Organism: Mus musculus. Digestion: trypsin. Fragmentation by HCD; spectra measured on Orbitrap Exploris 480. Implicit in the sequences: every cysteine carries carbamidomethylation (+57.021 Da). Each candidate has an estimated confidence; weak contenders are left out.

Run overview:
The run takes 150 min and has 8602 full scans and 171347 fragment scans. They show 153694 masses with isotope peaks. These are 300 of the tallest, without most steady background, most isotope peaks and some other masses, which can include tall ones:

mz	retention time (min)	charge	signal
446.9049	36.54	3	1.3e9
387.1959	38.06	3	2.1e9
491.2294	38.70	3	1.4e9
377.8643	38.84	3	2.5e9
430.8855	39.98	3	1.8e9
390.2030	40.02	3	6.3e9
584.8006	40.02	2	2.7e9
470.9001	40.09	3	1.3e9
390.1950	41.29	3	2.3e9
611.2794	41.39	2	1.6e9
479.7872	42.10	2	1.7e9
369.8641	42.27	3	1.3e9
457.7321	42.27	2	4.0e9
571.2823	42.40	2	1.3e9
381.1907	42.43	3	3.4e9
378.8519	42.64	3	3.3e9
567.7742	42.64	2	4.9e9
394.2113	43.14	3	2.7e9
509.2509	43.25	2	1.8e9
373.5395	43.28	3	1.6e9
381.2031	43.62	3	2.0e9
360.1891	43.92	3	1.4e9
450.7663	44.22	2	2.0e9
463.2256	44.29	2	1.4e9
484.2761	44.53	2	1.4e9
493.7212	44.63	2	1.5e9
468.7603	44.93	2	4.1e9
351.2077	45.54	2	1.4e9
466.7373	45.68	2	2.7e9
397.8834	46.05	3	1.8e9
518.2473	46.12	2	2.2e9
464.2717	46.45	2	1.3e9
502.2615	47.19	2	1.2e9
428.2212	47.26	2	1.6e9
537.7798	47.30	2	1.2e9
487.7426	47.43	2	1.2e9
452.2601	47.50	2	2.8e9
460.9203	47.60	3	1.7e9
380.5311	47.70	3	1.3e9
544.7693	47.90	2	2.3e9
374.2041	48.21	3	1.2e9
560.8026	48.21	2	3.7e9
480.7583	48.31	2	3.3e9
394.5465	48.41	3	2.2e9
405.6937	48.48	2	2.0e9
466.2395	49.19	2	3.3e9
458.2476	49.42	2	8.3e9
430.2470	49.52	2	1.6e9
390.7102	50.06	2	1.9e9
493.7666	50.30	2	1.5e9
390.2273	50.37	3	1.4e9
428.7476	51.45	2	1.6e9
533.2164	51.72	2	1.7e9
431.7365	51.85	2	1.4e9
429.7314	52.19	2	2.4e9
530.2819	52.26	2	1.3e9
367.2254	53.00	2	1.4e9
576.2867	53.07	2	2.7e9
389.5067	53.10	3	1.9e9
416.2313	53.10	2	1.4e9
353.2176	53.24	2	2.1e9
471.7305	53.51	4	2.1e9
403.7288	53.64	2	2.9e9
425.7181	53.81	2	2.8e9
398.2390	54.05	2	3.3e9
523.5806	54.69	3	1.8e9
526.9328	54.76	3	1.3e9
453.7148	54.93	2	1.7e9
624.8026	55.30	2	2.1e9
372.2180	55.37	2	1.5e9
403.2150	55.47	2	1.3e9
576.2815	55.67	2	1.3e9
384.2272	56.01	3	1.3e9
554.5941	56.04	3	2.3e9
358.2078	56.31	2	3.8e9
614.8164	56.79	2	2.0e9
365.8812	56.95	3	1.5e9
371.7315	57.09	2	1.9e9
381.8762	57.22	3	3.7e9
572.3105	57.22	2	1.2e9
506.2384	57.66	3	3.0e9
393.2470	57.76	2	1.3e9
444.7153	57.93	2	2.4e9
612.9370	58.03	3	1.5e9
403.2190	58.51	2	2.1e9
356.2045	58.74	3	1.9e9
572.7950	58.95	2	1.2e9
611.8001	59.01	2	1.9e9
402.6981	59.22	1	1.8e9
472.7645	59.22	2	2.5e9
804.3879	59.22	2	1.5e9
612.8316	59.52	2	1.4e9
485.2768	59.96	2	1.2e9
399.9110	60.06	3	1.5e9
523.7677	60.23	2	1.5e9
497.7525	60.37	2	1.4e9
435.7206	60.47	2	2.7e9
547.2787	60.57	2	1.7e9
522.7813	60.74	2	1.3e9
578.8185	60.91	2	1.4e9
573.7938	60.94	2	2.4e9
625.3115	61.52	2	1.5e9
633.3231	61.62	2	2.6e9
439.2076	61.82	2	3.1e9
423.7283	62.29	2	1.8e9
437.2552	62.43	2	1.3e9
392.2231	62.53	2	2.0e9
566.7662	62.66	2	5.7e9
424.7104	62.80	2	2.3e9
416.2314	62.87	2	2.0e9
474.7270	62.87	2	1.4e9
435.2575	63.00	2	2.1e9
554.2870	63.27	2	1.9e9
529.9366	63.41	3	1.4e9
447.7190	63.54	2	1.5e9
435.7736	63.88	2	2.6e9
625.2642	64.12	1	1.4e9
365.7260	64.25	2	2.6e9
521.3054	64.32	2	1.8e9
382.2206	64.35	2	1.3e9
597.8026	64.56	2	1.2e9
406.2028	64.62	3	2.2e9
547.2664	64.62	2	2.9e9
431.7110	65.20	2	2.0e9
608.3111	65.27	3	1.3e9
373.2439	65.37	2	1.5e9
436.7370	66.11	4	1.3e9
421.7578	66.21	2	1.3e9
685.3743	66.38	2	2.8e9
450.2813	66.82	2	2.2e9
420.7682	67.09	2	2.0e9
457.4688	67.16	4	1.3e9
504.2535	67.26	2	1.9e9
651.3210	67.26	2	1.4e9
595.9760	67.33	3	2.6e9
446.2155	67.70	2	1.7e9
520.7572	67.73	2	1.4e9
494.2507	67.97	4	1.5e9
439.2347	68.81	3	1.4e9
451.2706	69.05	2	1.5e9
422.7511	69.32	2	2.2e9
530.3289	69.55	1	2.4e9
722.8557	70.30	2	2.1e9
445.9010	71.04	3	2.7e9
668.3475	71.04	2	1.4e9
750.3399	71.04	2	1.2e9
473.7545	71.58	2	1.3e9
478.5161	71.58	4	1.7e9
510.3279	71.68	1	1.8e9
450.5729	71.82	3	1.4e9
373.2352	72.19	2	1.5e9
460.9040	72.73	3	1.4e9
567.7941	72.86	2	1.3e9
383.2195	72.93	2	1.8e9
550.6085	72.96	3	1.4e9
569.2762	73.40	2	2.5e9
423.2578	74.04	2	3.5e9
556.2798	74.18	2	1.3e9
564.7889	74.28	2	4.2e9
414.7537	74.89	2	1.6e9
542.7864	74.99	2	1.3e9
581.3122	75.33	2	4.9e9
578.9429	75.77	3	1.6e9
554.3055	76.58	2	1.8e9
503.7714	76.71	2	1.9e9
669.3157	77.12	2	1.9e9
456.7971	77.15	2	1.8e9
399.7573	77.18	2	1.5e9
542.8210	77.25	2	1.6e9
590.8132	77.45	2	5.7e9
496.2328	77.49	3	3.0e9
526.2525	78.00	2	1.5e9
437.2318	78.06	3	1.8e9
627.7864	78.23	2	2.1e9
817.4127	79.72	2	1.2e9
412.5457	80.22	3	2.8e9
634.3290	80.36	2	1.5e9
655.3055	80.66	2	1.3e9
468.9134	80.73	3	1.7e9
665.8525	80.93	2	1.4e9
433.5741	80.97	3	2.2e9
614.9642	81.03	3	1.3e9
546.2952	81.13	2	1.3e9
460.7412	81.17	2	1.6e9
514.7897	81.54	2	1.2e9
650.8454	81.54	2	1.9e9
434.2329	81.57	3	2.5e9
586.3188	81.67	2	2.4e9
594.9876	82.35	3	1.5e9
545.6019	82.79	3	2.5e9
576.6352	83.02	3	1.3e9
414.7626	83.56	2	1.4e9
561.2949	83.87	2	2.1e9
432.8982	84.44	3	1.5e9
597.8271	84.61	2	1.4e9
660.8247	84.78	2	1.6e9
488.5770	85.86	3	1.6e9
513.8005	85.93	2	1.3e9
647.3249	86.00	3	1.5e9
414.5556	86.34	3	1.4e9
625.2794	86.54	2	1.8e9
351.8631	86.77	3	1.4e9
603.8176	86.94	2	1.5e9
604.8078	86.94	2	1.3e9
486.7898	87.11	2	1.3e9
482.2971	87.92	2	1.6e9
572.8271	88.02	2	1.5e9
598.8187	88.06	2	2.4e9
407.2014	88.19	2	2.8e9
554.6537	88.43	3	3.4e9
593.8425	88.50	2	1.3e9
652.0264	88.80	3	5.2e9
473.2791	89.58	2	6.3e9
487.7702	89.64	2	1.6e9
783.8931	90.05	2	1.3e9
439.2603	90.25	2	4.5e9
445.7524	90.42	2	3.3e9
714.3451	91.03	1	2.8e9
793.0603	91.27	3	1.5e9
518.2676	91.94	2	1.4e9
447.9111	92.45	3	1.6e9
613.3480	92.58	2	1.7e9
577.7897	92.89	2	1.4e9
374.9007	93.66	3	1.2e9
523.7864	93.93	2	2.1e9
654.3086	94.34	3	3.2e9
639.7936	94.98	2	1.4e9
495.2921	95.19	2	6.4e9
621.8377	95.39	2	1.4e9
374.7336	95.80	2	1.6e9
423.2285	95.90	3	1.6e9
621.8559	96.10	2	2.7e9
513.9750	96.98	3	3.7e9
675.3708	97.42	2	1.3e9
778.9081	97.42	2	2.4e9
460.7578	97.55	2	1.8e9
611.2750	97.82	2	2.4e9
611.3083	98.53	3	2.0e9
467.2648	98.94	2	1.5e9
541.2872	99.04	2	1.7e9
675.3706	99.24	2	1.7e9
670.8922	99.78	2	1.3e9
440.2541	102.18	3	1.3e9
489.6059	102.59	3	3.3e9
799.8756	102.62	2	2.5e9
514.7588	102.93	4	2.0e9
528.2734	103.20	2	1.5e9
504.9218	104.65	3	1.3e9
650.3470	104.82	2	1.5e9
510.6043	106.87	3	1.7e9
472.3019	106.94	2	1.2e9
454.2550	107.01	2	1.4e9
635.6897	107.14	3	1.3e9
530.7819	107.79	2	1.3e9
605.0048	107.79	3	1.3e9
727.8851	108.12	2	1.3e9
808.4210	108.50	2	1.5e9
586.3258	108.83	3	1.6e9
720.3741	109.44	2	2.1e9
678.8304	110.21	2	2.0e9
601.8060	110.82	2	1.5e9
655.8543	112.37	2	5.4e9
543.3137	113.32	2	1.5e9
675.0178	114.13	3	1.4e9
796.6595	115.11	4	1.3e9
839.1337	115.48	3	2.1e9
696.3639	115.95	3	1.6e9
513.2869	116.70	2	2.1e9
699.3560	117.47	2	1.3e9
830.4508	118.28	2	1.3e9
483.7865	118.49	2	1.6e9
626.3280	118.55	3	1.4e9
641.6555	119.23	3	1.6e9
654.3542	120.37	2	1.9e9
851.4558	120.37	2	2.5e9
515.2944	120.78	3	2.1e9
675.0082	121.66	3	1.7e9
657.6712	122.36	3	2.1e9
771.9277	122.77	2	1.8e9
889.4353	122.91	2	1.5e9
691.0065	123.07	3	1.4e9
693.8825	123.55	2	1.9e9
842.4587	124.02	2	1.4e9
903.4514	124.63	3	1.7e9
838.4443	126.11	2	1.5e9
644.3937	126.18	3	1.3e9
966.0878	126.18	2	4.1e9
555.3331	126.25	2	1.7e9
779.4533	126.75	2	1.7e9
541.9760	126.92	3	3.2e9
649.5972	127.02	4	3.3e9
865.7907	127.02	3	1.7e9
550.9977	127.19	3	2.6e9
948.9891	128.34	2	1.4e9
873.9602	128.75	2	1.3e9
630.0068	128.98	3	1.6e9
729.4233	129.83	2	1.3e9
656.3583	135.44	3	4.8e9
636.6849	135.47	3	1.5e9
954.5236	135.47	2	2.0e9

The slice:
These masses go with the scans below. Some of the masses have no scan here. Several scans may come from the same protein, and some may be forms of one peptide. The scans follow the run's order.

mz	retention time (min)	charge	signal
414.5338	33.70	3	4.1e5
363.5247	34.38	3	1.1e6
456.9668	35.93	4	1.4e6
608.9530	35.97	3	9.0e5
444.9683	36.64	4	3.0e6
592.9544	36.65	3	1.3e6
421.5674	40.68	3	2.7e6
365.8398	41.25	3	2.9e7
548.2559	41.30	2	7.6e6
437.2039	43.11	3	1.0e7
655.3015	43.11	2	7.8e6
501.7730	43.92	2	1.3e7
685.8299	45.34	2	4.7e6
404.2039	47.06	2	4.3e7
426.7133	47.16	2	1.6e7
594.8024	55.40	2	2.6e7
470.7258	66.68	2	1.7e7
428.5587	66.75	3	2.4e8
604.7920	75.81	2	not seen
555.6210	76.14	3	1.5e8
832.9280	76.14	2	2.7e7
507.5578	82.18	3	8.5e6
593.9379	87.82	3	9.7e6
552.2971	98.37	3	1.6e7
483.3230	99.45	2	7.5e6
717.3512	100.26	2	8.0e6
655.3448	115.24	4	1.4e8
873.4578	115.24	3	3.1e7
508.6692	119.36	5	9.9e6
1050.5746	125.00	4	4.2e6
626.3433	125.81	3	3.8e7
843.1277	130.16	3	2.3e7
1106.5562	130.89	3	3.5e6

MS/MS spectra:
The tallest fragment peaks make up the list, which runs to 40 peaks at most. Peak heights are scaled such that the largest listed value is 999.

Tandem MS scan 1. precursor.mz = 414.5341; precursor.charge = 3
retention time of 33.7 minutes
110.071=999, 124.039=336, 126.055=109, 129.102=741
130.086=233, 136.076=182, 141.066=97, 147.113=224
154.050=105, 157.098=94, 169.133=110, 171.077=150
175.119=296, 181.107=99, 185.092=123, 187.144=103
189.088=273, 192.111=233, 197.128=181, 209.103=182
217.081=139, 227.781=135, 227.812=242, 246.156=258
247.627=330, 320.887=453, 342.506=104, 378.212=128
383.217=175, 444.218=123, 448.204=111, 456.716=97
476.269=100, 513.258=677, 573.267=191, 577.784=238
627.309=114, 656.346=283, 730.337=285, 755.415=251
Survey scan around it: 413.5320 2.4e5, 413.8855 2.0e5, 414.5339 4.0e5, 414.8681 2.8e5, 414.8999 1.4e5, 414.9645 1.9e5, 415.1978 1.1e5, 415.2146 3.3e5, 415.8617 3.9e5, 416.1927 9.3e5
Ions assigned: 175.119 is y1 +R | 246.156 is y2 +A | 383.217 is y3 +H | 192.111 is y3^2+ | 456.716 is y7^2+ | 513.258 is y8^2+ +L | 577.784 is y9^2+ +E | 217.081 is b2 +SE | 730.337 is b6 | 247.627 is y4-H2O^2+ | 448.204 is y7-NH3^2+ | 189.088 is a2 | 181.107 is HA-CO internal | 209.103 is HA internal | 110.071 is imm H
Likeliest peptide: SELREDEHAR
Estimated confidence: near certain
Alternatives: none close
Protein: Microtubule cross-linking factor 1 (Mtcl1, Q3UHU5)

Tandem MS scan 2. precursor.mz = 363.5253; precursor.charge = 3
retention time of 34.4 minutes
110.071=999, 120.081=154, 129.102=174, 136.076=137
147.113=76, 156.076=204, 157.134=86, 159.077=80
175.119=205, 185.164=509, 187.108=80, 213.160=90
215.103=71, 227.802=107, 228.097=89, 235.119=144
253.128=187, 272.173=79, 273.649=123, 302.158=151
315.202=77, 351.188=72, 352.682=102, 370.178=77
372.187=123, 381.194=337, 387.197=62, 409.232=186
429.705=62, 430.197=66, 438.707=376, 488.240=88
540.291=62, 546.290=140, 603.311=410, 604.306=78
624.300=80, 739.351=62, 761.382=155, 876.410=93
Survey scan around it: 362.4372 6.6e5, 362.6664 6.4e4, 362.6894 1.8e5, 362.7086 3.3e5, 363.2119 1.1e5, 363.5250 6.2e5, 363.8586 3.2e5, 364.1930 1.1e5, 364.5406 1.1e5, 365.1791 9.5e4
Ions assigned: 156.076 is y1 +H | 253.128 is y2 +P | 409.232 is y3 +R | 546.290 is y4 +H | 273.649 is y4^2+ | 603.311 is y5 +G | 302.158 is y5^2+ | 352.682 is y6^2+ +T | 761.382 is y7 +G | 381.194 is y7^2+ | 876.410 is y8 +D | 438.707 is y8^2+ | 488.240 is y9^2+ +V | 213.160 is b2 +LV | 235.119 is y2-H2O | 372.187 is y7-H2O^2+ | 429.705 is y8-H2O^2+ | 430.197 is y8-NH3^2+ | 185.164 is a2 | 159.077 is GT internal | 187.108 is VD-CO internal | 215.103 is VD internal | 351.188 is GHR internal | 110.071 is imm H
Likeliest peptide: LVDGTGHRPH
Estimated confidence: near certain
Alternatives: none close
Protein: Midasin (Mdn1, A2ANY6)

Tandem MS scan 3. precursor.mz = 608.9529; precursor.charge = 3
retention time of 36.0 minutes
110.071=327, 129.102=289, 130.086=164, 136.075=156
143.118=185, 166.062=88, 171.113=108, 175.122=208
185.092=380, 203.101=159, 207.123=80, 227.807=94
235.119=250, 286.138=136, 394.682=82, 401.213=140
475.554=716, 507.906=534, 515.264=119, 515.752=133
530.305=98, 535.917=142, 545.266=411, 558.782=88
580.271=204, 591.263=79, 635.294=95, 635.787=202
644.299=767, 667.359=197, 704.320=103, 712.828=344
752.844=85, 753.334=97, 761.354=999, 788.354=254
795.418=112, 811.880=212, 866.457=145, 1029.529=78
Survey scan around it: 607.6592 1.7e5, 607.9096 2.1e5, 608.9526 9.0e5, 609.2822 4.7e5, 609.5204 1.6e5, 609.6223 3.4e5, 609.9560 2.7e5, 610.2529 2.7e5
Ions assigned: 175.122 is y1 +R | 401.213 is y3 +PE | 515.752 is y8^2+ | 580.271 is y9^2+ +E | 644.299 is y10^2+ +Q | 507.906 is y12^3+ +PH | 811.880 is y13^2+ +T | 203.101 is b2 +TT | 712.828 is b12^2+ | 761.354 is b13^2+ +P | 635.294 is y10-H2O^2+ | 635.787 is y10-NH3^2+ | 185.092 is b2-H2O | 286.138 is b3-H2O | 704.320 is b12-NH3^2+ | 752.844 is b13-NH3^2+ | 207.123 is PH-CO internal | 235.119 is PH internal | 110.071 is imm H
Likeliest peptide: TTTPHQETENERPER
Estimated confidence: near certain
Alternatives: none close
Protein: Midasin (Mdn1, A2ANY6)
Looks chimeric with: TSYAQHQQVR, 2+, precursor 609.30. Ions: 530.305 is y4 | 795.418 is y6 | 866.457 is y7 | 1029.529 is y8

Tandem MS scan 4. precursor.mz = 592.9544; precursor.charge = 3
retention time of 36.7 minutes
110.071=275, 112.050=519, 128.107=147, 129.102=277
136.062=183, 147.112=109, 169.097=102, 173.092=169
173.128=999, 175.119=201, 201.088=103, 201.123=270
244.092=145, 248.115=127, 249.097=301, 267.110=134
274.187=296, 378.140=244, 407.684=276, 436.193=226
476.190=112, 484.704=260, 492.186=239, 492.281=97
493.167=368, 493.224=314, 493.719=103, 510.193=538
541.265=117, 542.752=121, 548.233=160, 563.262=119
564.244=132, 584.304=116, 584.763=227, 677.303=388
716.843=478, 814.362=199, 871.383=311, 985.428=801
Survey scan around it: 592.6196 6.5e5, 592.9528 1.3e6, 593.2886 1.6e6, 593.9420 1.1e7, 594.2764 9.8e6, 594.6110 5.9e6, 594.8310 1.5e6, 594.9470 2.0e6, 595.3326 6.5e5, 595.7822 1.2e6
Ions assigned: 147.112 is y1 +K | 716.843 is y12^2+ | 201.123 is b2 +VT | 129.102 is y1-H2O | 173.128 is a2
Likeliest peptide: VTGSPAEEDEEETKKK
Estimated confidence: toss-up
Alternatives: none close
Protein: Coilin (Coil, Q5SU73), if the peptide is right

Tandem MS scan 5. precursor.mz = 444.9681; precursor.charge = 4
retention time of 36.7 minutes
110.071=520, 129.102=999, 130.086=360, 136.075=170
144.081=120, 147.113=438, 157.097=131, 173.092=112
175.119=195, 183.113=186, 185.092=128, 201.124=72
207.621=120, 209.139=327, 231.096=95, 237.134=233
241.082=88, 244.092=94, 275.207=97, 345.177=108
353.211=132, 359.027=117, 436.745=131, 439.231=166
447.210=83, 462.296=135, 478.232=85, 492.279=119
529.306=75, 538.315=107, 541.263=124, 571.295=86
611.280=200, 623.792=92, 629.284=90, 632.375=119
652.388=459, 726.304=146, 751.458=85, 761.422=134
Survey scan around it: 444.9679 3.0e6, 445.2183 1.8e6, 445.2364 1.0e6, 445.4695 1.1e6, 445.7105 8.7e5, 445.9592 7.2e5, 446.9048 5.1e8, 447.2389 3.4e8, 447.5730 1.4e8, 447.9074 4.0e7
Ions assigned: 147.113 is y1 +K | 275.207 is y2 +K | 478.232 is y12^3+ | 201.124 is b2 +VT | 345.177 is b4 +GS | 129.102 is y1-H2O | 130.086 is y1-NH3 | 623.792 is y10-H2O^2+ | 183.113 is b2-H2O
Likeliest peptide: VTGSPAEEDEEETKKK
Estimated confidence: very likely
Alternatives: none close
Protein: Coilin (Coil, Q5SU73)

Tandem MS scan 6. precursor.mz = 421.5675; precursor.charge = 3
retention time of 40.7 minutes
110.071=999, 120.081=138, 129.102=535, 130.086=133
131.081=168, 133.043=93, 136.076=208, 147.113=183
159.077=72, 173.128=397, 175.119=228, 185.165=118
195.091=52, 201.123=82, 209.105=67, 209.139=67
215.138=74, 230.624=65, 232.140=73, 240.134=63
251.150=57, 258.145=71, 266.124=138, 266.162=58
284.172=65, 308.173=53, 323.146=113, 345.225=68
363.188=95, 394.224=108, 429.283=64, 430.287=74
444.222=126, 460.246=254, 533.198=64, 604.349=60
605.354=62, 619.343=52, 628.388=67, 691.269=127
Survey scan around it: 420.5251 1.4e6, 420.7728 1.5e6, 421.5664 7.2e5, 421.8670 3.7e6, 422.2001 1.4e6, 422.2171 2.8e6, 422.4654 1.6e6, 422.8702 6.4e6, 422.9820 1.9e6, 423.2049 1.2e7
Ions assigned: 175.119 is y1 +R | 258.145 is b2 +KE | 240.134 is b2-H2O
Likeliest peptide: KESMTLERLR
Estimated confidence: toss-up
Alternatives: none close
Protein: Brain-enriched guanylate kinase-associated (Begain, A0A1B0GT88), if the peptide is right

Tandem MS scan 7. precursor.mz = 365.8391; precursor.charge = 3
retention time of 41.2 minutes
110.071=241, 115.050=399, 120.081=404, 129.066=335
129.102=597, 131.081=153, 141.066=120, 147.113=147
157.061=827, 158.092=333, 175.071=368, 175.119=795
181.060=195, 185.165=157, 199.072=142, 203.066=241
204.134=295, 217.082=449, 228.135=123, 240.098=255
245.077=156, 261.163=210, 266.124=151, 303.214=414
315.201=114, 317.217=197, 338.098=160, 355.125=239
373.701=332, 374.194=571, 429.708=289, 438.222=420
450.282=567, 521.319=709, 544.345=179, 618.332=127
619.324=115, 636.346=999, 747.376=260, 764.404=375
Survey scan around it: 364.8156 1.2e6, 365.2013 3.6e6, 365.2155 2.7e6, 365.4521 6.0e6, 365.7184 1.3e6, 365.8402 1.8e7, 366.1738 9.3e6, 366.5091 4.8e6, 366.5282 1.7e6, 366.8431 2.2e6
Ions assigned: 175.119 is y1 +R | 303.214 is y2 +K | 450.282 is y3 +F | 521.319 is y4 +A | 261.163 is y4^2+ | 636.346 is y5 +D | 764.404 is y6 +Q | 203.066 is b2 +SD | 158.092 is y1-NH3 | 618.332 is y5-H2O | 619.324 is y5-NH3 | 747.376 is y6-NH3 | 373.701 is y6-H2O^2+ | 374.194 is y6-NH3^2+ | 438.222 is y7-H2O^2+ | 175.071 is a2 | 217.082 is DE-CO internal | 245.077 is DE internal | 120.081 is imm F
Likeliest peptide: SDEQDAFKR
Estimated confidence: near certain
Alternatives: none close
Protein: a variant or close relative of Prolyl 4-hydroxylase subunit alpha-2 (P4ha2, Q60716)

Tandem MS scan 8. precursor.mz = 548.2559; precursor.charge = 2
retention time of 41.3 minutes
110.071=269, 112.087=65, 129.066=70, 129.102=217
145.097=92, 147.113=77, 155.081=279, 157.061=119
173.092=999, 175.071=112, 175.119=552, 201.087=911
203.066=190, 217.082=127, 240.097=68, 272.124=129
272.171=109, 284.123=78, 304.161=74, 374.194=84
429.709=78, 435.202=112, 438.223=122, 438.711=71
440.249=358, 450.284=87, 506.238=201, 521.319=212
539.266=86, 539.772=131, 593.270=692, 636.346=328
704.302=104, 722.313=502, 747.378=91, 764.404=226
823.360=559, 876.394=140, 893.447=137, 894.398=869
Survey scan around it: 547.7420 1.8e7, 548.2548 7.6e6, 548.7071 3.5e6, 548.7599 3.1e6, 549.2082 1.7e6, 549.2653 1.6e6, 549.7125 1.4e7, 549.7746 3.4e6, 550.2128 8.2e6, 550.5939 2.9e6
Same neutral mass as scan 7, at another charge and at about the same time. The peaks in common include scan 7's b2, y1, y3, y4, y5 and y6.
Ions assigned: 175.119 is y1 +R | 450.284 is y3 +FK | 521.319 is y4 +A | 636.346 is y5 +D | 764.404 is y6 +Q | 893.447 is y7 +E | 203.066 is b2 +SD | 747.378 is y6-NH3 | 374.194 is y6-NH3^2+ | 438.223 is y7-H2O^2+ | 438.711 is y7-NH3^2+ | 175.071 is a2 | 112.087 is imm R-NH3
Likeliest peptide: SDEQDAFKR
Estimated confidence: near certain
Alternatives: none close
Protein: a variant or close relative of Prolyl 4-hydroxylase subunit alpha-2 (P4ha2, Q60716)

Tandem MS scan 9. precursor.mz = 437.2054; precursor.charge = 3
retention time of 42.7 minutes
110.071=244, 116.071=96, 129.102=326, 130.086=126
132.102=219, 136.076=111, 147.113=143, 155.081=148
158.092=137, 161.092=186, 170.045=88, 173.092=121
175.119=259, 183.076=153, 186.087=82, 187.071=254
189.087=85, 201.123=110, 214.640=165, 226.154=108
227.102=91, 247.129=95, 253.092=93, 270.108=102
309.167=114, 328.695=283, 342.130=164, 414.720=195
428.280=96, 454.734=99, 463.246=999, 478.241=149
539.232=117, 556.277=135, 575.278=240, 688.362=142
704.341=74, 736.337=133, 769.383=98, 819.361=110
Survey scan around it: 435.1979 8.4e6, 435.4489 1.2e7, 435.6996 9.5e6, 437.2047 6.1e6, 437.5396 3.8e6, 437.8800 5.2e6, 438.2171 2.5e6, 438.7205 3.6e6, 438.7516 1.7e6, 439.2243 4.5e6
Ions assigned: 132.102 is y1 +L | 247.129 is y2 +D | 189.087 is b2 +TS | 704.341 is b7-H2O | 819.361 is b8-H2O | 161.092 is a2 | 110.071 is imm H
Likeliest peptide: TSGNPKHDPEDL
Estimated confidence: likely
Alternatives: none close
Protein: Protein canopy homolog 4 (Cnpy4, Q8BQ47), if the peptide is right

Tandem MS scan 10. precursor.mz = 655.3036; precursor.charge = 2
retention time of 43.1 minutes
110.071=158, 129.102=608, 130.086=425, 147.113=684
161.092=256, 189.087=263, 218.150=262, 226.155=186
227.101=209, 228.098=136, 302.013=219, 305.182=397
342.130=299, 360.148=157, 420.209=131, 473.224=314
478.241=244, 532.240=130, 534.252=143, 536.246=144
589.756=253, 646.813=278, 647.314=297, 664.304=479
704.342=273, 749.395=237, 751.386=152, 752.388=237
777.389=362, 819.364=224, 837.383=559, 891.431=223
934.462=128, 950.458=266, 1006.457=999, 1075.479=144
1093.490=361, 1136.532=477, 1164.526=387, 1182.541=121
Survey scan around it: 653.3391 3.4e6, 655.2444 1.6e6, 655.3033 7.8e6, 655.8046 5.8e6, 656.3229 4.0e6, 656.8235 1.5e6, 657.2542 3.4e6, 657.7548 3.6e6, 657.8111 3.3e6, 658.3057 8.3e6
Ions assigned: 473.224 is y4 | 950.458 is y8 | 189.087 is b2 +TS | 360.148 is b4 +GN | 837.383 is b8 | 532.240 is b10^2+ +PE | 589.756 is b11^2+ +D | 228.098 is b3-H2O | 704.342 is b7-H2O | 819.364 is b8-H2O | 161.092 is a2 | 342.130 is DPE internal | 478.241 is PKHD internal | 110.071 is imm H
Likeliest peptide: TSGNPKHDPEDL
Estimated confidence: very likely
Alternatives: none close
Protein: Protein canopy homolog 4 (Cnpy4, Q8BQ47)
Looks chimeric with: SREYQLNDSAK, 2+, precursor 655.82. Ions: 147.113 is y1 | 218.150 is y2 | 305.182 is y3 | 420.209 is y4 | 534.252 is y5 | 536.246 is b4 | 664.304 is b5 | 777.389 is b6 | 891.431 is b7 | 1006.457 is b8 | 1093.490 is b9 | 1164.526 is b10

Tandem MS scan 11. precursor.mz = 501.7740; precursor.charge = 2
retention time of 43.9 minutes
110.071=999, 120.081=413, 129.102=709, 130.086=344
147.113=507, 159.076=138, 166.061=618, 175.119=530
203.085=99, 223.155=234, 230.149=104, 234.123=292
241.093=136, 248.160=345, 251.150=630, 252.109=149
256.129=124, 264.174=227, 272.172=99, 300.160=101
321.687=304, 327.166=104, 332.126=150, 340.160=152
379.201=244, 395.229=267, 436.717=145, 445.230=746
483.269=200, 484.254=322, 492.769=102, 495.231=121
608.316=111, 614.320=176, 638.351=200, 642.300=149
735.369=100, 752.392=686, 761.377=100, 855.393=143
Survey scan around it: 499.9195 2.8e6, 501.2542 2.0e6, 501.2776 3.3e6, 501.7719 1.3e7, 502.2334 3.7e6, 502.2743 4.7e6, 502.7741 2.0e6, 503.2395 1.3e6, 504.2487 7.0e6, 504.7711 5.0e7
Ions assigned: 147.113 is y1 +K | 248.160 is y2 +T | 395.229 is y3 +F | 638.351 is y6 +GSV | 752.392 is y7 +N | 445.230 is y8^2+ +H | 251.150 is b2 +IH | 608.316 is b6 | 129.102 is y1-H2O | 130.086 is y1-NH3 | 230.149 is y2-H2O | 735.369 is y7-NH3 | 436.717 is y8-NH3^2+ | 223.155 is a2 | 492.769 is parent-H2O^2+ | 252.109 is HN internal | 110.071 is imm H | 120.081 is imm F
Likeliest peptide: IHNGSVFTK
Estimated confidence: near certain
Alternatives: none close
Protein: Lys-63-specific deubiquitinase BRCC36 (Brcc3, P46737) (or a close relative)

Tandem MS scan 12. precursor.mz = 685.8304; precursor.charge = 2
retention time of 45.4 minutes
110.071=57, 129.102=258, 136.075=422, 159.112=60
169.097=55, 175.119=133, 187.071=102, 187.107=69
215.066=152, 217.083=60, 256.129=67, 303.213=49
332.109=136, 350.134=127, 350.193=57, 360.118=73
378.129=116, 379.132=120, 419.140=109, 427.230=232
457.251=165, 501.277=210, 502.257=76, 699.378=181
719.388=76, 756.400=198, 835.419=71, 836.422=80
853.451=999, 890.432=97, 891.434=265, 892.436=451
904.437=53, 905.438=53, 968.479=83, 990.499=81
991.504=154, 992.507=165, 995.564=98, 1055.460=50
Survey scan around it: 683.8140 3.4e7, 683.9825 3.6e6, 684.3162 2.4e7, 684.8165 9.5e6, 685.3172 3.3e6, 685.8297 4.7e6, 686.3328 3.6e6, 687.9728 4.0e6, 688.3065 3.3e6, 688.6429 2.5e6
Ions assigned: 175.119 is y1 +R | 501.277 is y4 +PQT | 699.378 is y6 +PT | 350.193 is y6^2+ | 756.400 is y7 +G | 853.451 is y8 +P | 427.230 is y8^2+ | 968.479 is y9 +D | 187.107 is b2 +VS | 836.422 is y8-NH3 | 169.097 is b2-H2O | 256.129 is b3-H2O | 159.112 is a2 | 332.109 is SED internal | 419.140 is SSED internal
Likeliest peptide: VSSEDPGPTPQTR
Estimated confidence: near certain
Alternatives: none close
Protein: Sickle tail protein (Skt, A2AQ25)

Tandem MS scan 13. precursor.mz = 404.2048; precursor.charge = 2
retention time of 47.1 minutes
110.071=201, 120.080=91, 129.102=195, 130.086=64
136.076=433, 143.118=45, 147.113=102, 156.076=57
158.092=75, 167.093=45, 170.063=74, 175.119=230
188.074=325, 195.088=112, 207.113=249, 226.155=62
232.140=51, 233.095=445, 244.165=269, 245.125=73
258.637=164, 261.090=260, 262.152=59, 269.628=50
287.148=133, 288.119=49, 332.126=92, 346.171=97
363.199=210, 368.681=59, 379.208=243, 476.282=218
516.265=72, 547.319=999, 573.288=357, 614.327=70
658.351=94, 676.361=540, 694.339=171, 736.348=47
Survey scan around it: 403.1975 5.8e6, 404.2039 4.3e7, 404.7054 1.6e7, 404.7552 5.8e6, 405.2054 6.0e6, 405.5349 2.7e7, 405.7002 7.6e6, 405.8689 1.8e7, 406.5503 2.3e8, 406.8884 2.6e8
Ions assigned: 175.119 is y1 +R | 262.152 is y2 +S | 363.199 is y3 +T | 476.282 is y4 +L | 547.319 is y5 +A | 676.361 is y6 +E | 261.090 is b2 +ME | 332.126 is b3 +A | 158.092 is y1-NH3 | 245.125 is y2-NH3 | 346.171 is y3-NH3 | 658.351 is y6-H2O | 233.095 is a2
Likeliest peptide: MEALTSR
Estimated confidence: near certain
Alternatives: none close
Protein: Prolyl 4-hydroxylase subunit alpha-2 (P4ha2, Q60716)

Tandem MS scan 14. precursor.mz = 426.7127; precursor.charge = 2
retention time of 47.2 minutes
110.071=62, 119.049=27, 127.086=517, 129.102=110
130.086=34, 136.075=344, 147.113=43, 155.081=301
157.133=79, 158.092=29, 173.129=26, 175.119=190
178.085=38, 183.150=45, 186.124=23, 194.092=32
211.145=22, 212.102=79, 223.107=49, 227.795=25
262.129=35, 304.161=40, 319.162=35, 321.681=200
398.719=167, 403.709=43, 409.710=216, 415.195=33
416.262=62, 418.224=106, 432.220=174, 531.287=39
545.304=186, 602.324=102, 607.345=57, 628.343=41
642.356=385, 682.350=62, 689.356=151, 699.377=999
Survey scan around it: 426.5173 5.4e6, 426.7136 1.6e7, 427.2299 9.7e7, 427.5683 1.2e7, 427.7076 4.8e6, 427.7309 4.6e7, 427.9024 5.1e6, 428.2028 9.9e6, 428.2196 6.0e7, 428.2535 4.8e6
Ions assigned: 175.119 is y1 +R | 416.262 is y3 +QI | 531.287 is y4 +D | 602.324 is y5 +A | 689.356 is y6 +S | 158.092 is y1-NH3 | 223.107 is a2 | 136.075 is imm Y
Likeliest peptide: YSADQIR
Estimated confidence: very likely
Alternatives: none close
Protein: Ubiquitin-protein ligase E3A (Ube3a, O08759)

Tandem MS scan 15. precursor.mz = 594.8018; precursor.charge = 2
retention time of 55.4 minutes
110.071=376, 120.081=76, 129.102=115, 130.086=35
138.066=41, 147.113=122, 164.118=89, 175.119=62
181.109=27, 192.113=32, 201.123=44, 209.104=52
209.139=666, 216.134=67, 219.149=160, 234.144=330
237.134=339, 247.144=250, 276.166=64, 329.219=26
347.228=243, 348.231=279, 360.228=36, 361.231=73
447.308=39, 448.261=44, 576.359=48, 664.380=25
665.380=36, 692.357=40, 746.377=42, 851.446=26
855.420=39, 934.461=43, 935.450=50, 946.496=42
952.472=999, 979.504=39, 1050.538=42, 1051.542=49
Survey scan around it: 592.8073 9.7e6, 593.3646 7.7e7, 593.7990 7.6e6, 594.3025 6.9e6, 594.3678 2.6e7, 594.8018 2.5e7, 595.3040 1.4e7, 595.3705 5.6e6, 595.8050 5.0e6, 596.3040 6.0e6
Ions assigned: 175.119 is y1 +R | 276.166 is y2 +T | 692.357 is y6 | 855.420 is y7 +Y | 952.472 is y8 +P | 1051.542 is y9 +V | 237.134 is b2 +HV | 934.461 is y8-H2O | 935.450 is y8-NH3 | 209.139 is a2 | 201.123 is SL internal | 110.071 is imm H
Likeliest peptide: HVPYSLSETR
Estimated confidence: near certain
Alternatives: none close
Protein: Protein canopy homolog 4 (Cnpy4, Q8BQ47)

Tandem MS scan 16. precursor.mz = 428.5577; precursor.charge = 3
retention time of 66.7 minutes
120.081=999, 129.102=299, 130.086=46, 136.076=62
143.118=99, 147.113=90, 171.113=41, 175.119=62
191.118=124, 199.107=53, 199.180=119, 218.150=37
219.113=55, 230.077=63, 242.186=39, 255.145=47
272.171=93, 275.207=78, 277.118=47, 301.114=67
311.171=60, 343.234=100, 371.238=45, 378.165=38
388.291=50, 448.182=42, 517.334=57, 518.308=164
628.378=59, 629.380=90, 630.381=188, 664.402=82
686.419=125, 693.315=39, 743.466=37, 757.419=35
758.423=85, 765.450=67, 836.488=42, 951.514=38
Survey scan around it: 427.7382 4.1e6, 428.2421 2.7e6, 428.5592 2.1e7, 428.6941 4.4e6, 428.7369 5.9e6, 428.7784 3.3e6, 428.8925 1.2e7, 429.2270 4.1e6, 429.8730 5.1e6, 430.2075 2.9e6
Ions assigned: 147.113 is y1 +K | 630.381 is y6 | 951.514 is y9 +AYS | 129.102 is y1-H2O | 130.086 is y1-NH3 | 120.081 is imm F | 136.076 is imm Y
Likeliest peptide: QGFAYSTATIPK
Estimated confidence: very likely
Alternatives: none close
Protein: a variant or close relative of Sickle tail protein (Skt, A2AQ25)

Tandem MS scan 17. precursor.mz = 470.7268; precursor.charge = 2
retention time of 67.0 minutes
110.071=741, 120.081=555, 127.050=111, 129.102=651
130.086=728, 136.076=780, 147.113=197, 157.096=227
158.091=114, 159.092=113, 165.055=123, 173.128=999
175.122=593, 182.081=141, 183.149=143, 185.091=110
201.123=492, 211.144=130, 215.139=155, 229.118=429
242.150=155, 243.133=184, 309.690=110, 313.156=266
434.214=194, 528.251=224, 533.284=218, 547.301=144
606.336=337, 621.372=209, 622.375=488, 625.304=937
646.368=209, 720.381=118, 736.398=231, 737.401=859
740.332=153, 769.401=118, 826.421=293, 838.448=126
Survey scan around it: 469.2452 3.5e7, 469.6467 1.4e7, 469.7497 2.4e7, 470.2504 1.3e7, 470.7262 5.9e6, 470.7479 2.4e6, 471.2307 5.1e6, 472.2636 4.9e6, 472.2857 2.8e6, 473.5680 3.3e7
Ions assigned: 528.251 is y4 | 625.304 is y5 +P | 313.156 is y5^2+ | 740.332 is y6 +D | 201.123 is b2 +SL | 158.091 is y1-NH3 | 173.128 is a2 | 110.071 is imm H
Likeliest peptide: SLDPSHER
Estimated confidence: near certain
Alternatives: none close
Protein: Prolyl 4-hydroxylase subunit alpha-2 (P4ha2, Q60716)

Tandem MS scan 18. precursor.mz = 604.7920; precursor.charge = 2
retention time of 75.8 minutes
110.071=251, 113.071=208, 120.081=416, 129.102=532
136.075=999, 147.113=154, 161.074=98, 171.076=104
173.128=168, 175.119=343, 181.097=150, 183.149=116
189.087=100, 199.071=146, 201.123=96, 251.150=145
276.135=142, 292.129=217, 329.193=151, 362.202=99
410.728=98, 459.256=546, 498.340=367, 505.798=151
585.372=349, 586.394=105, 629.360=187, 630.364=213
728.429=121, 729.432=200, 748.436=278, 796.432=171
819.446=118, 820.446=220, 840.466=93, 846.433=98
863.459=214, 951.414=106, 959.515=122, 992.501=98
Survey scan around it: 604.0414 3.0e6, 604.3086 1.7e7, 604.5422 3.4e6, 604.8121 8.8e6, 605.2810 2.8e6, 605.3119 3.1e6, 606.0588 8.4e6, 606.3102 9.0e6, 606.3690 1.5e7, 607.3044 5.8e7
Ions assigned: 175.119 is y1 +R | 498.340 is y4 +PLI | 585.372 is y5 +S | 748.436 is y6 +Y | 863.459 is y7 +D | 992.501 is y8 +E | 846.433 is y7-NH3 | 199.071 is b2-H2O | 189.087 is a2 | 136.075 is imm Y
Likeliest peptide: ESEDYSPLIR
Estimated confidence: near certain
Alternatives: none close
Protein: Ubiquitin-protein ligase E3A (Ube3a, O08759)
Looks chimeric with: GMYQVGLPSQK, 2+, precursor 604.31. Ions: 147.113 is y1 | 362.202 is y3 | 459.256 is y4 | 629.360 is y6 | 728.429 is y7

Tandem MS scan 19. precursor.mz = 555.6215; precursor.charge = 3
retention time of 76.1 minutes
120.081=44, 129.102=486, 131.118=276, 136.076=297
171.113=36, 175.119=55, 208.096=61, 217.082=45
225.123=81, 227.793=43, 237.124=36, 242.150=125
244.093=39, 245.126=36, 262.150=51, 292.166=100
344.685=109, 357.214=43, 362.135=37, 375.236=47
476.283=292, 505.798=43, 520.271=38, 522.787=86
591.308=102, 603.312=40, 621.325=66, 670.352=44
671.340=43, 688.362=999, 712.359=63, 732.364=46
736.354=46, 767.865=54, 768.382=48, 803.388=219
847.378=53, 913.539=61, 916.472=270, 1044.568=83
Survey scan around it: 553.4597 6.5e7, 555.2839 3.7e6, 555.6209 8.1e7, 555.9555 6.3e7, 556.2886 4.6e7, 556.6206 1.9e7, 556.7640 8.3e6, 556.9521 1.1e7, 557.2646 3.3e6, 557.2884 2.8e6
Ions assigned: 175.119 is y1 +R | 262.150 is y2 +S | 375.236 is y3 +I | 476.283 is y4 +T | 591.308 is y5 +D | 688.362 is y6 +P | 344.685 is y6^2+ | 803.388 is y7 +D | 916.472 is y8 +L | 1044.568 is y9 +K | 522.787 is y9^2+ | 712.359 is y12^2+ +DTY | 242.150 is b2 +LQ | 245.126 is y2-NH3 | 670.352 is y6-H2O | 671.340 is y6-NH3 | 225.123 is b2-NH3 | 217.082 is DT internal | 244.093 is QD internal | 292.166 is YK internal | 357.214 is KLD internal | 136.076 is imm Y
Likeliest peptide: LQDTYKLDPDTISR
Estimated confidence: near certain
Alternatives: none close
Protein: Prolyl 4-hydroxylase subunit alpha-2 (P4ha2, Q60716)

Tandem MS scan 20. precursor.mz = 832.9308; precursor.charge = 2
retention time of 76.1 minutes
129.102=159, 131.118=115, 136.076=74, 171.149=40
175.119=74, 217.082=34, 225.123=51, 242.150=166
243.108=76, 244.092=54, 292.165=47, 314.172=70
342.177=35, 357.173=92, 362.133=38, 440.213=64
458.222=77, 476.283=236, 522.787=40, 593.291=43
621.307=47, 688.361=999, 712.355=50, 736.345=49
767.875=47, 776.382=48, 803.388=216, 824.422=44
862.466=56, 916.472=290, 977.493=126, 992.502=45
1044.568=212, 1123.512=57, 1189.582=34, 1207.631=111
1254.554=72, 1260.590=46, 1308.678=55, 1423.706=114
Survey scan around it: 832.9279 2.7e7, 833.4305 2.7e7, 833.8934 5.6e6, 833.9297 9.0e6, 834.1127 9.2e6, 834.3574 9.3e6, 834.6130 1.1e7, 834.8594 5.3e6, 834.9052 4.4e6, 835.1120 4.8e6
Same neutral mass as scan 19, at another charge and at about the same time. Shared peaks include scan 19's y1, y4, y6, y7, y8, y9, y9^2+ and y12^2+.
Ions assigned: 175.119 is y1 +R | 476.283 is y4 +TIS | 688.361 is y6 +PD | 803.388 is y7 +D | 916.472 is y8 +L | 1044.568 is y9 +K | 522.787 is y9^2+ | 1207.631 is y10 +Y | 1308.678 is y11 +T | 1423.706 is y12 +D | 712.355 is y12^2+ | 776.382 is y13^2+ +Q | 242.150 is b2 +LQ | 357.173 is b3 +D | 458.222 is b4 +T | 862.466 is b7 +YKL | 977.493 is b8 +D | 1189.582 is b10 +PD | 767.875 is y13-NH3^2+ | 225.123 is b2-NH3 | 440.213 is b4-H2O | 217.082 is DT internal | 244.092 is QD internal | 292.165 is YK internal | 136.076 is imm Y
Likeliest peptide: LQDTYKLDPDTISR
Estimated confidence: near certain
Alternatives: none close
Protein: Prolyl 4-hydroxylase subunit alpha-2 (P4ha2, Q60716)

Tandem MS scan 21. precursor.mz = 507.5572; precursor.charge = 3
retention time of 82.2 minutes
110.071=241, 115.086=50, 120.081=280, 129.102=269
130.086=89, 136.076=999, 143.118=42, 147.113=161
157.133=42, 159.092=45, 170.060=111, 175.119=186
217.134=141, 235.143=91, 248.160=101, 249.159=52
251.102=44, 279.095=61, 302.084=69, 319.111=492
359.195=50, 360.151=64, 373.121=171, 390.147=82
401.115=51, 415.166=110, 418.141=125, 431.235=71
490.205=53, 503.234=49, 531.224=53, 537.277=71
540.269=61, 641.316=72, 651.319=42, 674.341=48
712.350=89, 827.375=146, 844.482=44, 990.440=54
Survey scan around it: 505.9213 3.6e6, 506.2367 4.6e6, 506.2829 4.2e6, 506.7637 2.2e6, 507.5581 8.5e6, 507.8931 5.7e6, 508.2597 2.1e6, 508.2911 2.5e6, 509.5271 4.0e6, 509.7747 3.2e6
Ions assigned: 147.113 is y1 +K | 248.160 is y2 +T | 129.102 is y1-H2O | 130.086 is y1-NH3 | 359.195 is y3-H2O | 531.224 is y9-H2O^2+
Likeliest peptide: VTGSPAEEDEEETK
Estimated confidence: toss-up
Alternatives: none close
Protein: Coilin (Coil, Q5SU73), if the peptide is right

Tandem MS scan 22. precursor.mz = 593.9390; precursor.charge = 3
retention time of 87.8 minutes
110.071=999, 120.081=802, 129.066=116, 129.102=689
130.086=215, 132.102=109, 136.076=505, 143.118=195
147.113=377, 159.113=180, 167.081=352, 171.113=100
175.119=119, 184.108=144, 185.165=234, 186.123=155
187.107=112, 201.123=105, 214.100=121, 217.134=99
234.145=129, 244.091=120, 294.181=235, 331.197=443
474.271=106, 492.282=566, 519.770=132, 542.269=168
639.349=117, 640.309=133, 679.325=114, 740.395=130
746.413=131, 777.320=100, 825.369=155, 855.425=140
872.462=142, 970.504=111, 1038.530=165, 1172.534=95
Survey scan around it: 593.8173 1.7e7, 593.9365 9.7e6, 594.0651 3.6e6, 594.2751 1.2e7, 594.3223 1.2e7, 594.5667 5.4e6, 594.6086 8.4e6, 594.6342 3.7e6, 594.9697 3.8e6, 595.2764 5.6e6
Ions assigned: 147.113 is y1 +K | 294.181 is y2 +F | 492.282 is y4 +PT | 639.349 is y5 +F | 740.395 is y6 +T | 855.425 is y7 +D | 1172.534 is y10 +GEM | 679.325 is y12^2+ +GK | 129.102 is y1-H2O | 130.086 is y1-NH3 | 474.271 is y4-H2O | 777.320 is b7-NH3 | 120.081 is imm F | 136.076 is imm Y
Likeliest peptide: QMYGKGEMDTFPTFK
Estimated confidence: near certain
Alternatives: none close
Protein: ATP synthase peripheral stalk subunit F6, mitochondrial (Atp5pf, P97450)

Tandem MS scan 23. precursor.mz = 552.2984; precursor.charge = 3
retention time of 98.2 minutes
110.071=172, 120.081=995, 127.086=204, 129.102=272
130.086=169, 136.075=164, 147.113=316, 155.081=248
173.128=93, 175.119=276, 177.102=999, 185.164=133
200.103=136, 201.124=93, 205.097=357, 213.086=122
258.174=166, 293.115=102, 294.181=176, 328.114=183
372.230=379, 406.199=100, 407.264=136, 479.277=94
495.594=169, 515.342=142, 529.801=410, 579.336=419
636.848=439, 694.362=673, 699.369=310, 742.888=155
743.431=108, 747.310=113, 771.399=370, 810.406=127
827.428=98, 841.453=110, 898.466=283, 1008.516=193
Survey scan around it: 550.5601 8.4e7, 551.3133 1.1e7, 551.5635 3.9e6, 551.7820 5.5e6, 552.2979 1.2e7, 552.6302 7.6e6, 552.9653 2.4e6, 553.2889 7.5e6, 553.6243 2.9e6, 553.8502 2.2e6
Ions assigned: 175.119 is y1 +R | 515.342 is y4 +AIR | 258.174 is y4^2+ | 372.230 is y6^2+ +ID | 479.277 is y8^2+ +VD | 529.801 is y9^2+ +T | 579.336 is y10^2+ +V | 636.848 is y11^2+ +D | 694.362 is y12^2+ +D | 742.888 is y13^2+ +P | 495.594 is y13^3+ | 771.399 is y14^2+ +G | 841.453 is y7-NH3 | 328.114 is PDD internal
Likeliest peptide: LGPDDVTVDIDAIRR
Estimated confidence: near certain
Alternatives: none close
Protein: Ubiquitin-protein ligase E3A (Ube3a, O08759)

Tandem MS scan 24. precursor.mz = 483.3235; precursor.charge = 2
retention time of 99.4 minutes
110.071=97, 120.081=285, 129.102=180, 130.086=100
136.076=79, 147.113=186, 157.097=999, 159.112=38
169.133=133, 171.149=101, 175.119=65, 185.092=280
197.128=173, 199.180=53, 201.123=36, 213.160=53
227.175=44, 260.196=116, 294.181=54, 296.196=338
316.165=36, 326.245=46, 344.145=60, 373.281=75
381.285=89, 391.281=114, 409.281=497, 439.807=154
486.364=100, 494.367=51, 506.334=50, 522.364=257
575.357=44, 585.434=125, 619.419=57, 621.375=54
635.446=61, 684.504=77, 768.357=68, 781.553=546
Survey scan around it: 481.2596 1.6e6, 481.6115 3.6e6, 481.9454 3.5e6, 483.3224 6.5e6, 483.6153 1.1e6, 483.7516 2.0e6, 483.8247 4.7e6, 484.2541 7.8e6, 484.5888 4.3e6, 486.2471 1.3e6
Ions assigned: 147.113 is y1 +K | 260.196 is y2 +L | 373.281 is y3 +I | 486.364 is y4 +L | 585.434 is y5 +V | 684.504 is y6 +V | 781.553 is y7 +P | 391.281 is y7^2+ | 439.807 is y8^2+ +P | 185.092 is b2 +SP | 129.102 is y1-H2O | 130.086 is y1-NH3 | 575.357 is b6-H2O | 157.097 is a2 | 169.133 is PV-CO internal | 197.128 is PV internal | 199.180 is LI-CO internal | 213.160 is VL internal | 227.175 is LI internal | 294.181 is PPV internal | 296.196 is PVV internal | 326.245 is VLI internal | 409.281 is PVVL internal | 506.334 is PPVVL internal | 522.364 is PVVLI internal | 619.419 is PPVVLI internal | 635.446 is PVVLIL internal
Likeliest peptide: SPPVVLILK
Estimated confidence: near certain
Alternatives: none close
Protein: Origin recognition complex subunit 3 (Orc3, Q9JK30)

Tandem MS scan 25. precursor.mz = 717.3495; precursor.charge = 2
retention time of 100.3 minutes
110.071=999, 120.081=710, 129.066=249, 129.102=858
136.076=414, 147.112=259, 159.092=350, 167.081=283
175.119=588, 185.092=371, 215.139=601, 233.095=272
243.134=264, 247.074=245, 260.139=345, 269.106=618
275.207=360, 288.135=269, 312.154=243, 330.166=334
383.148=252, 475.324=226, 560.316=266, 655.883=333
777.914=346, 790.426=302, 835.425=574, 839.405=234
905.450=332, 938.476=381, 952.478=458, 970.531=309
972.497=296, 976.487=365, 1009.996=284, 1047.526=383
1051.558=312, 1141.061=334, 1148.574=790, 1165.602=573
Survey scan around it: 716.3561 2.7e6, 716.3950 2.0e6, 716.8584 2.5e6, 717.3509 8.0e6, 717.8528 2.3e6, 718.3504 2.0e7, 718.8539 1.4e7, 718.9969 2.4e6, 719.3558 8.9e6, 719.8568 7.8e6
Ions assigned: none
Likeliest peptide: no peptide assigned

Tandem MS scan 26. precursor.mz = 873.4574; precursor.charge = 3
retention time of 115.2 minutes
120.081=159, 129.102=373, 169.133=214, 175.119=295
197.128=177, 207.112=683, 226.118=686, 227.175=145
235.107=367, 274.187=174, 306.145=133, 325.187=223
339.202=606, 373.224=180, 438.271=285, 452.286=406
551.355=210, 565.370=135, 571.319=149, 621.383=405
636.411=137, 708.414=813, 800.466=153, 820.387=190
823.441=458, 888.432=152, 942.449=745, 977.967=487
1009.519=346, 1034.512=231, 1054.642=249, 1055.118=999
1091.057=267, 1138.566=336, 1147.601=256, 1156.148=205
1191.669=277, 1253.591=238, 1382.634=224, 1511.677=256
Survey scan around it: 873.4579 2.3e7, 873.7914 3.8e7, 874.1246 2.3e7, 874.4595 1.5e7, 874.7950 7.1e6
Ions assigned: 175.119 is y1 +R | 274.187 is y2 +V | 621.383 is y5 +PHI | 708.414 is y6 +S | 823.441 is y7 +D | 1009.519 is y8 +W | 1138.566 is y9 +E | 1253.591 is y10 +D | 1382.634 is y11 +E | 1511.677 is y12 +E | 820.387 is y13^2+ +K | 942.449 is y15^2+ +PF | 977.967 is y16^2+ +A | 1034.512 is y17^2+ +I | 1091.057 is y18^2+ +L | 1147.601 is y19^2+ +L | 197.128 is b2 +VP | 325.187 is b3 +Q | 438.271 is b4 +L | 551.355 is b5 +L | 169.133 is a2 | 226.118 is PQ internal | 227.175 is LL internal | 339.202 is PQL internal | 373.224 is PFK internal | 452.286 is PQLL internal | 565.370 is PQLLI internal | 636.411 is PQLLIA internal | 120.081 is imm F
Likeliest peptide: VPQLLIAPFKEEDEWDSPHIVR
Estimated confidence: near certain
Alternatives: none close
Protein: Prolyl 4-hydroxylase subunit alpha-2 (P4ha2, Q60716)

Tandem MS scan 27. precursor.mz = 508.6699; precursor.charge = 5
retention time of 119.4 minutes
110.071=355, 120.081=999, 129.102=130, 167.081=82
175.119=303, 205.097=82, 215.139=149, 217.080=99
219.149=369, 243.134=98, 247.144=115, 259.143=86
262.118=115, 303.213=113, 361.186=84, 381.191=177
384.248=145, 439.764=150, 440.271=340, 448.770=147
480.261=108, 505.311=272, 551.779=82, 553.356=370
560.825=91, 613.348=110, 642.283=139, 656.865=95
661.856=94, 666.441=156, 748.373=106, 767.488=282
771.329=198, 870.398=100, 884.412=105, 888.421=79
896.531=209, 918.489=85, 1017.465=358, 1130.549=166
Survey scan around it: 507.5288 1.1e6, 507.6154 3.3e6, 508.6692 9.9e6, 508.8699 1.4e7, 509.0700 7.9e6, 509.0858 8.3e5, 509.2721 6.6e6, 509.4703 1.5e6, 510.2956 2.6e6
Ions assigned: 175.119 is y1 +R | 303.213 is y2 +K | 440.271 is y3 +H | 553.356 is y4 +L | 666.441 is y5 +I | 767.488 is y6 +T | 384.248 is y6^2+ | 896.531 is y7 +E | 448.770 is y7^2+ | 505.311 is y8^2+ +L | 613.348 is y10^2+ +SE | 656.865 is y11^2+ +S | 247.144 is b2 +FV | 888.421 is b7 | 1017.465 is b8 +E | 1130.549 is b9 +L | 439.764 is y7-H2O^2+ | 560.825 is y9-H2O^2+ | 219.149 is a2 | 215.139 is TI internal | 217.080 is SE internal | 243.134 is EL internal | 110.071 is imm H | 120.081 is imm F
Likeliest peptide: FVELHFDELPSSELETILHKR
Estimated confidence: near certain
Alternatives: none close
Protein: Midasin (Mdn1, A2ANY6)

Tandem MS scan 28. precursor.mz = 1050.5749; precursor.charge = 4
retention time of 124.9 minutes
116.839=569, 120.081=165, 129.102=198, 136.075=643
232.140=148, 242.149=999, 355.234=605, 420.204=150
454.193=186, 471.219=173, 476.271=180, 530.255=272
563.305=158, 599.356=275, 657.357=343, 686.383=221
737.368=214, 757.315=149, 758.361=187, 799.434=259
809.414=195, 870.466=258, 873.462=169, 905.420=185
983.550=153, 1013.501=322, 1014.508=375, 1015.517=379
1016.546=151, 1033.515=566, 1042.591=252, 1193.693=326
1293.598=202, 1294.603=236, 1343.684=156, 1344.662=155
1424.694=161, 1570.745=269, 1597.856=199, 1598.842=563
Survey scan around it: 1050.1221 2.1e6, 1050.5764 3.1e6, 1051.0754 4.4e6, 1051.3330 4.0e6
Ions assigned: 657.357 is y6 | 799.434 is y8 +AA | 870.466 is y9 +A | 983.550 is y10 +L | 1193.693 is y12 +PL | 242.149 is b2 +QL | 471.219 is b4 +ND | 129.102 is y1-H2O | 454.193 is b4-NH3 | 136.075 is imm Y
Likeliest peptide: QLNDILTNSSVVIQNPVEPPKKDYSLLPLLAAAPQVGEK
Estimated confidence: toss-up
Alternatives: none close
Protein: Coilin (Coil, Q5SU73), if the peptide is right

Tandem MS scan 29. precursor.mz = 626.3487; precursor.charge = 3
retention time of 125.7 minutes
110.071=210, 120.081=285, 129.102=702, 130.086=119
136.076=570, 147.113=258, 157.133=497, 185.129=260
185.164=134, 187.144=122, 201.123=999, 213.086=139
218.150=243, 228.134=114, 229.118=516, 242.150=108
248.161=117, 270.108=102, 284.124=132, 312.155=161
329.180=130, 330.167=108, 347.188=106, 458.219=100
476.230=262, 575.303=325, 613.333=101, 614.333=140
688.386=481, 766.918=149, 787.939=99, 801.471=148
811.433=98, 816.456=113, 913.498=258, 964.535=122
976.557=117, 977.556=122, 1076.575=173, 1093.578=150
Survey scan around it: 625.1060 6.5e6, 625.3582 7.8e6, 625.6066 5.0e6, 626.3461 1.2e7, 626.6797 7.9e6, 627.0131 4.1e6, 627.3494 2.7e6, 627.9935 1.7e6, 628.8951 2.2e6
Ions assigned: 147.113 is y1 +K | 218.150 is y2 +A | 476.230 is y4 +EE | 575.303 is y5 +V | 688.386 is y6 +L | 801.471 is y7 +I | 964.535 is y8 +Y | 1093.578 is y9 +E | 229.118 is b2 +DL | 913.498 is b8 | 129.102 is y1-H2O | 130.086 is y1-NH3 | 329.180 is y3-H2O | 330.167 is y3-NH3 | 766.918 is y13-NH3^2+ | 201.123 is a2 | 228.134 is VQ internal | 136.076 is imm Y
Likeliest peptide: DLVQSLKEYILVEEAK
Estimated confidence: near certain
Alternatives: none close
Protein: Prolyl 4-hydroxylase subunit alpha-2 (P4ha2, Q60716)

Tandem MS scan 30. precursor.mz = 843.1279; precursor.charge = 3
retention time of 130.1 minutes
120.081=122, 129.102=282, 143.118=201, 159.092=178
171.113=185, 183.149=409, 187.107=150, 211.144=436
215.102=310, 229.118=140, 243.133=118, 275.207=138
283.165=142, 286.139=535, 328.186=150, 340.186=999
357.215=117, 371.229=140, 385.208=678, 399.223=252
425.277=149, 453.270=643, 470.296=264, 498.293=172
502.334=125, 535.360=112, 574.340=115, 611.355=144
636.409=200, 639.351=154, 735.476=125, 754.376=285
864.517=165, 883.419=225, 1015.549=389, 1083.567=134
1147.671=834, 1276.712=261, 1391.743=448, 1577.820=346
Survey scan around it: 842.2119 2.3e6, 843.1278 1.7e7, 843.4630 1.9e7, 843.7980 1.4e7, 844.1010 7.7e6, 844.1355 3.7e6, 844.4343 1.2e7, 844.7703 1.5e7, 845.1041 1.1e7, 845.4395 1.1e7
Ions assigned: 275.207 is y2 +KK | 535.360 is y4 +FL | 636.409 is y5 +T | 735.476 is y6 +V | 864.517 is y7 +E | 1147.671 is y10 +PSV | 574.340 is y10^2+ | 1276.712 is y11 +E | 1391.743 is y12 +D | 1577.820 is y13 +W | 1015.549 is y17^2+ | 215.102 is b2 +VD | 328.186 is b3 +L | 385.208 is b4 +G | 498.293 is b5 +I | 129.102 is y1-H2O | 187.107 is a2 | 357.215 is a4 | 470.296 is a5 | 143.118 is LG-CO internal | 171.113 is LG internal | 183.149 is IP-CO internal | 211.144 is IP internal | 229.118 is DL internal | 243.133 is LE internal | 286.139 is DLG internal | 340.186 is PLE internal | 399.223 is DLGI internal | 453.270 is IPLE internal | 639.351 is PLELW internal | 754.376 is PLELWD internal | 120.081 is imm F | 159.092 is imm W
Likeliest peptide: VDLGIPLELWDEPSVEVTFLKK
Estimated confidence: near certain
Alternatives: none close
Protein: Protein canopy homolog 4 (Cnpy4, Q8BQ47)

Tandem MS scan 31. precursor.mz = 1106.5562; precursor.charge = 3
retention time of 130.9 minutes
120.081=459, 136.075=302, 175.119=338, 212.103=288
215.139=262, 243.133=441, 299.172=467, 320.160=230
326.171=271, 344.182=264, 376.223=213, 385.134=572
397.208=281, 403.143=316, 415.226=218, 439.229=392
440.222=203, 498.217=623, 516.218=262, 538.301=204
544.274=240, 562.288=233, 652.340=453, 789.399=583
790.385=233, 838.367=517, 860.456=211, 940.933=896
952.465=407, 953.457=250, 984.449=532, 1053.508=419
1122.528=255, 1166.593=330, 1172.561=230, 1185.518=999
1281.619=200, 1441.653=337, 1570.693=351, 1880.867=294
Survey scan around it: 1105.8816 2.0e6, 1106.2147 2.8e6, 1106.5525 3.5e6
Ions assigned: 175.119 is y1 +R | 439.229 is y3 +YT | 538.301 is y4 +V | 652.340 is y5 +N | 952.465 is y7 +YH | 1053.508 is y8 +T | 1166.593 is y9 +L | 1281.619 is y10 +D | 1441.653 is y11 +C | 1570.693 is y12 +E | 1880.867 is y15 +PNV | 940.933 is y15^2+ | 984.449 is y16^2+ +S | 1122.528 is y18^2+ +YL | 243.133 is b2 +LE | 344.182 is b3 +T | 562.288 is b5 +AF | 860.456 is b8 +LNA | 326.171 is b3-H2O | 397.208 is b4-H2O | 544.274 is b5-H2O | 215.139 is a2 | 212.103 is PN internal | 299.172 is LNA internal | 320.160 is TAF internal | 376.223 is LVY internal | 516.218 is TYHN internal | 120.081 is imm F | 136.075 is imm Y
Likeliest peptide: LETAFLNALVYLSPNVECDLTYHNVYTR selected as M+2
Estimated confidence: near certain
Alternatives: none close
Protein: Ubiquitin-protein ligase E3A (Ube3a, O08759)

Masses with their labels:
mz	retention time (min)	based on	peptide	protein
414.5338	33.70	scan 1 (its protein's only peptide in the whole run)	SELREDEHAR	Mtcl1 (rests on one peptide)
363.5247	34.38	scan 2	LVDGTGHRPH	Mdn1
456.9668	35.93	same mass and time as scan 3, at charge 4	TTTPHQETENERPER	Mdn1
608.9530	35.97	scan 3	TTTPHQETENERPER	Mdn1
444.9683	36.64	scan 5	VTGSPAEEDEEETKKK	Coil
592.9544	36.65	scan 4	VTGSPAEEDEEETKKK (uncertain)	Coil, if the peptide is right
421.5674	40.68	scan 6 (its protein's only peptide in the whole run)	KESMTLERLR (uncertain)	Begain, if the peptide is right (rests on one peptide)
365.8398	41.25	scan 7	SDEQDAFKR	a variant or close relative of P4ha2
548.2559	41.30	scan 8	SDEQDAFKR	a variant or close relative of P4ha2
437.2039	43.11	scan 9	TSGNPKHDPEDL (uncertain)	Cnpy4, if the peptide is right
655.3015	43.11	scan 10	TSGNPKHDPEDL	Cnpy4
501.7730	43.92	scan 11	IHNGSVFTK	Brcc3 (or a close relative)
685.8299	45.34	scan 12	VSSEDPGPTPQTR	Skt
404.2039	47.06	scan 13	MEALTSR	P4ha2
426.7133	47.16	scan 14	YSADQIR	Ube3a
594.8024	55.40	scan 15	HVPYSLSETR	Cnpy4
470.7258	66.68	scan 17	SLDPSHER	P4ha2
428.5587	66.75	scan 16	QGFAYSTATIPK	a variant or close relative of Skt
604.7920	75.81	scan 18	ESEDYSPLIR	Ube3a
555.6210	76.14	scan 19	LQDTYKLDPDTISR	P4ha2
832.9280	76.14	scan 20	LQDTYKLDPDTISR	P4ha2
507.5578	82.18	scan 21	VTGSPAEEDEEETK (uncertain)	Coil, if the peptide is right
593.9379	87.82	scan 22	QMYGKGEMDTFPTFK	Atp5pf
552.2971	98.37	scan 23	LGPDDVTVDIDAIRR	Ube3a
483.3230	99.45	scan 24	SPPVVLILK	Orc3
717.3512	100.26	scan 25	no label	-
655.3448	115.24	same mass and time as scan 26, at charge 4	VPQLLIAPFKEEDEWDSPHIVR	P4ha2
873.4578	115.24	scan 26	VPQLLIAPFKEEDEWDSPHIVR	P4ha2
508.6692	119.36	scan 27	FVELHFDELPSSELETILHKR	Mdn1
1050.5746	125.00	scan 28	QLNDILTNSSVVIQNPVEPPKKDYSLLPLLAAAPQVGEK (uncertain)	Coil, if the peptide is right
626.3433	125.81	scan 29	DLVQSLKEYILVEEAK	P4ha2
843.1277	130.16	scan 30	VDLGIPLELWDEPSVEVTFLKK	Cnpy4
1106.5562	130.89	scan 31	LETAFLNALVYLSPNVECDLTYHNVYTR selected as M+2	Ube3a

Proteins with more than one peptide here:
- Scans 2, 3 and 27: 3 peptides of Midasin (Mdn1, A2ANY6). These scans cover residues 948-957, 1211-1231 and 5235-5249 of its 5589 residues.
- Scans 7, 8, 13, 17, 19, 20, 26 and 29: 6 peptides of Prolyl 4-hydroxylase subunit alpha-2 (P4ha2, Q60716) or of its close relatives.
- Scans 10, 15 and 30: 3 peptides of Protein canopy homolog 4 (Cnpy4, Q8BQ47). These scans cover residues 82-91, 139-160 and 234-245 of its 245 residues. Scan 9 may belong here too.
- Scans 12 and 16: 2 peptides of Sickle tail protein (Skt, A2AQ25) or of its close relatives.
- Scans 14, 18, 23 and 31: 4 peptides of Ubiquitin-protein ligase E3A (Ube3a, O08759). These scans cover residues 137-146, 222-236, 247-274 and 326-332 of its 870 residues.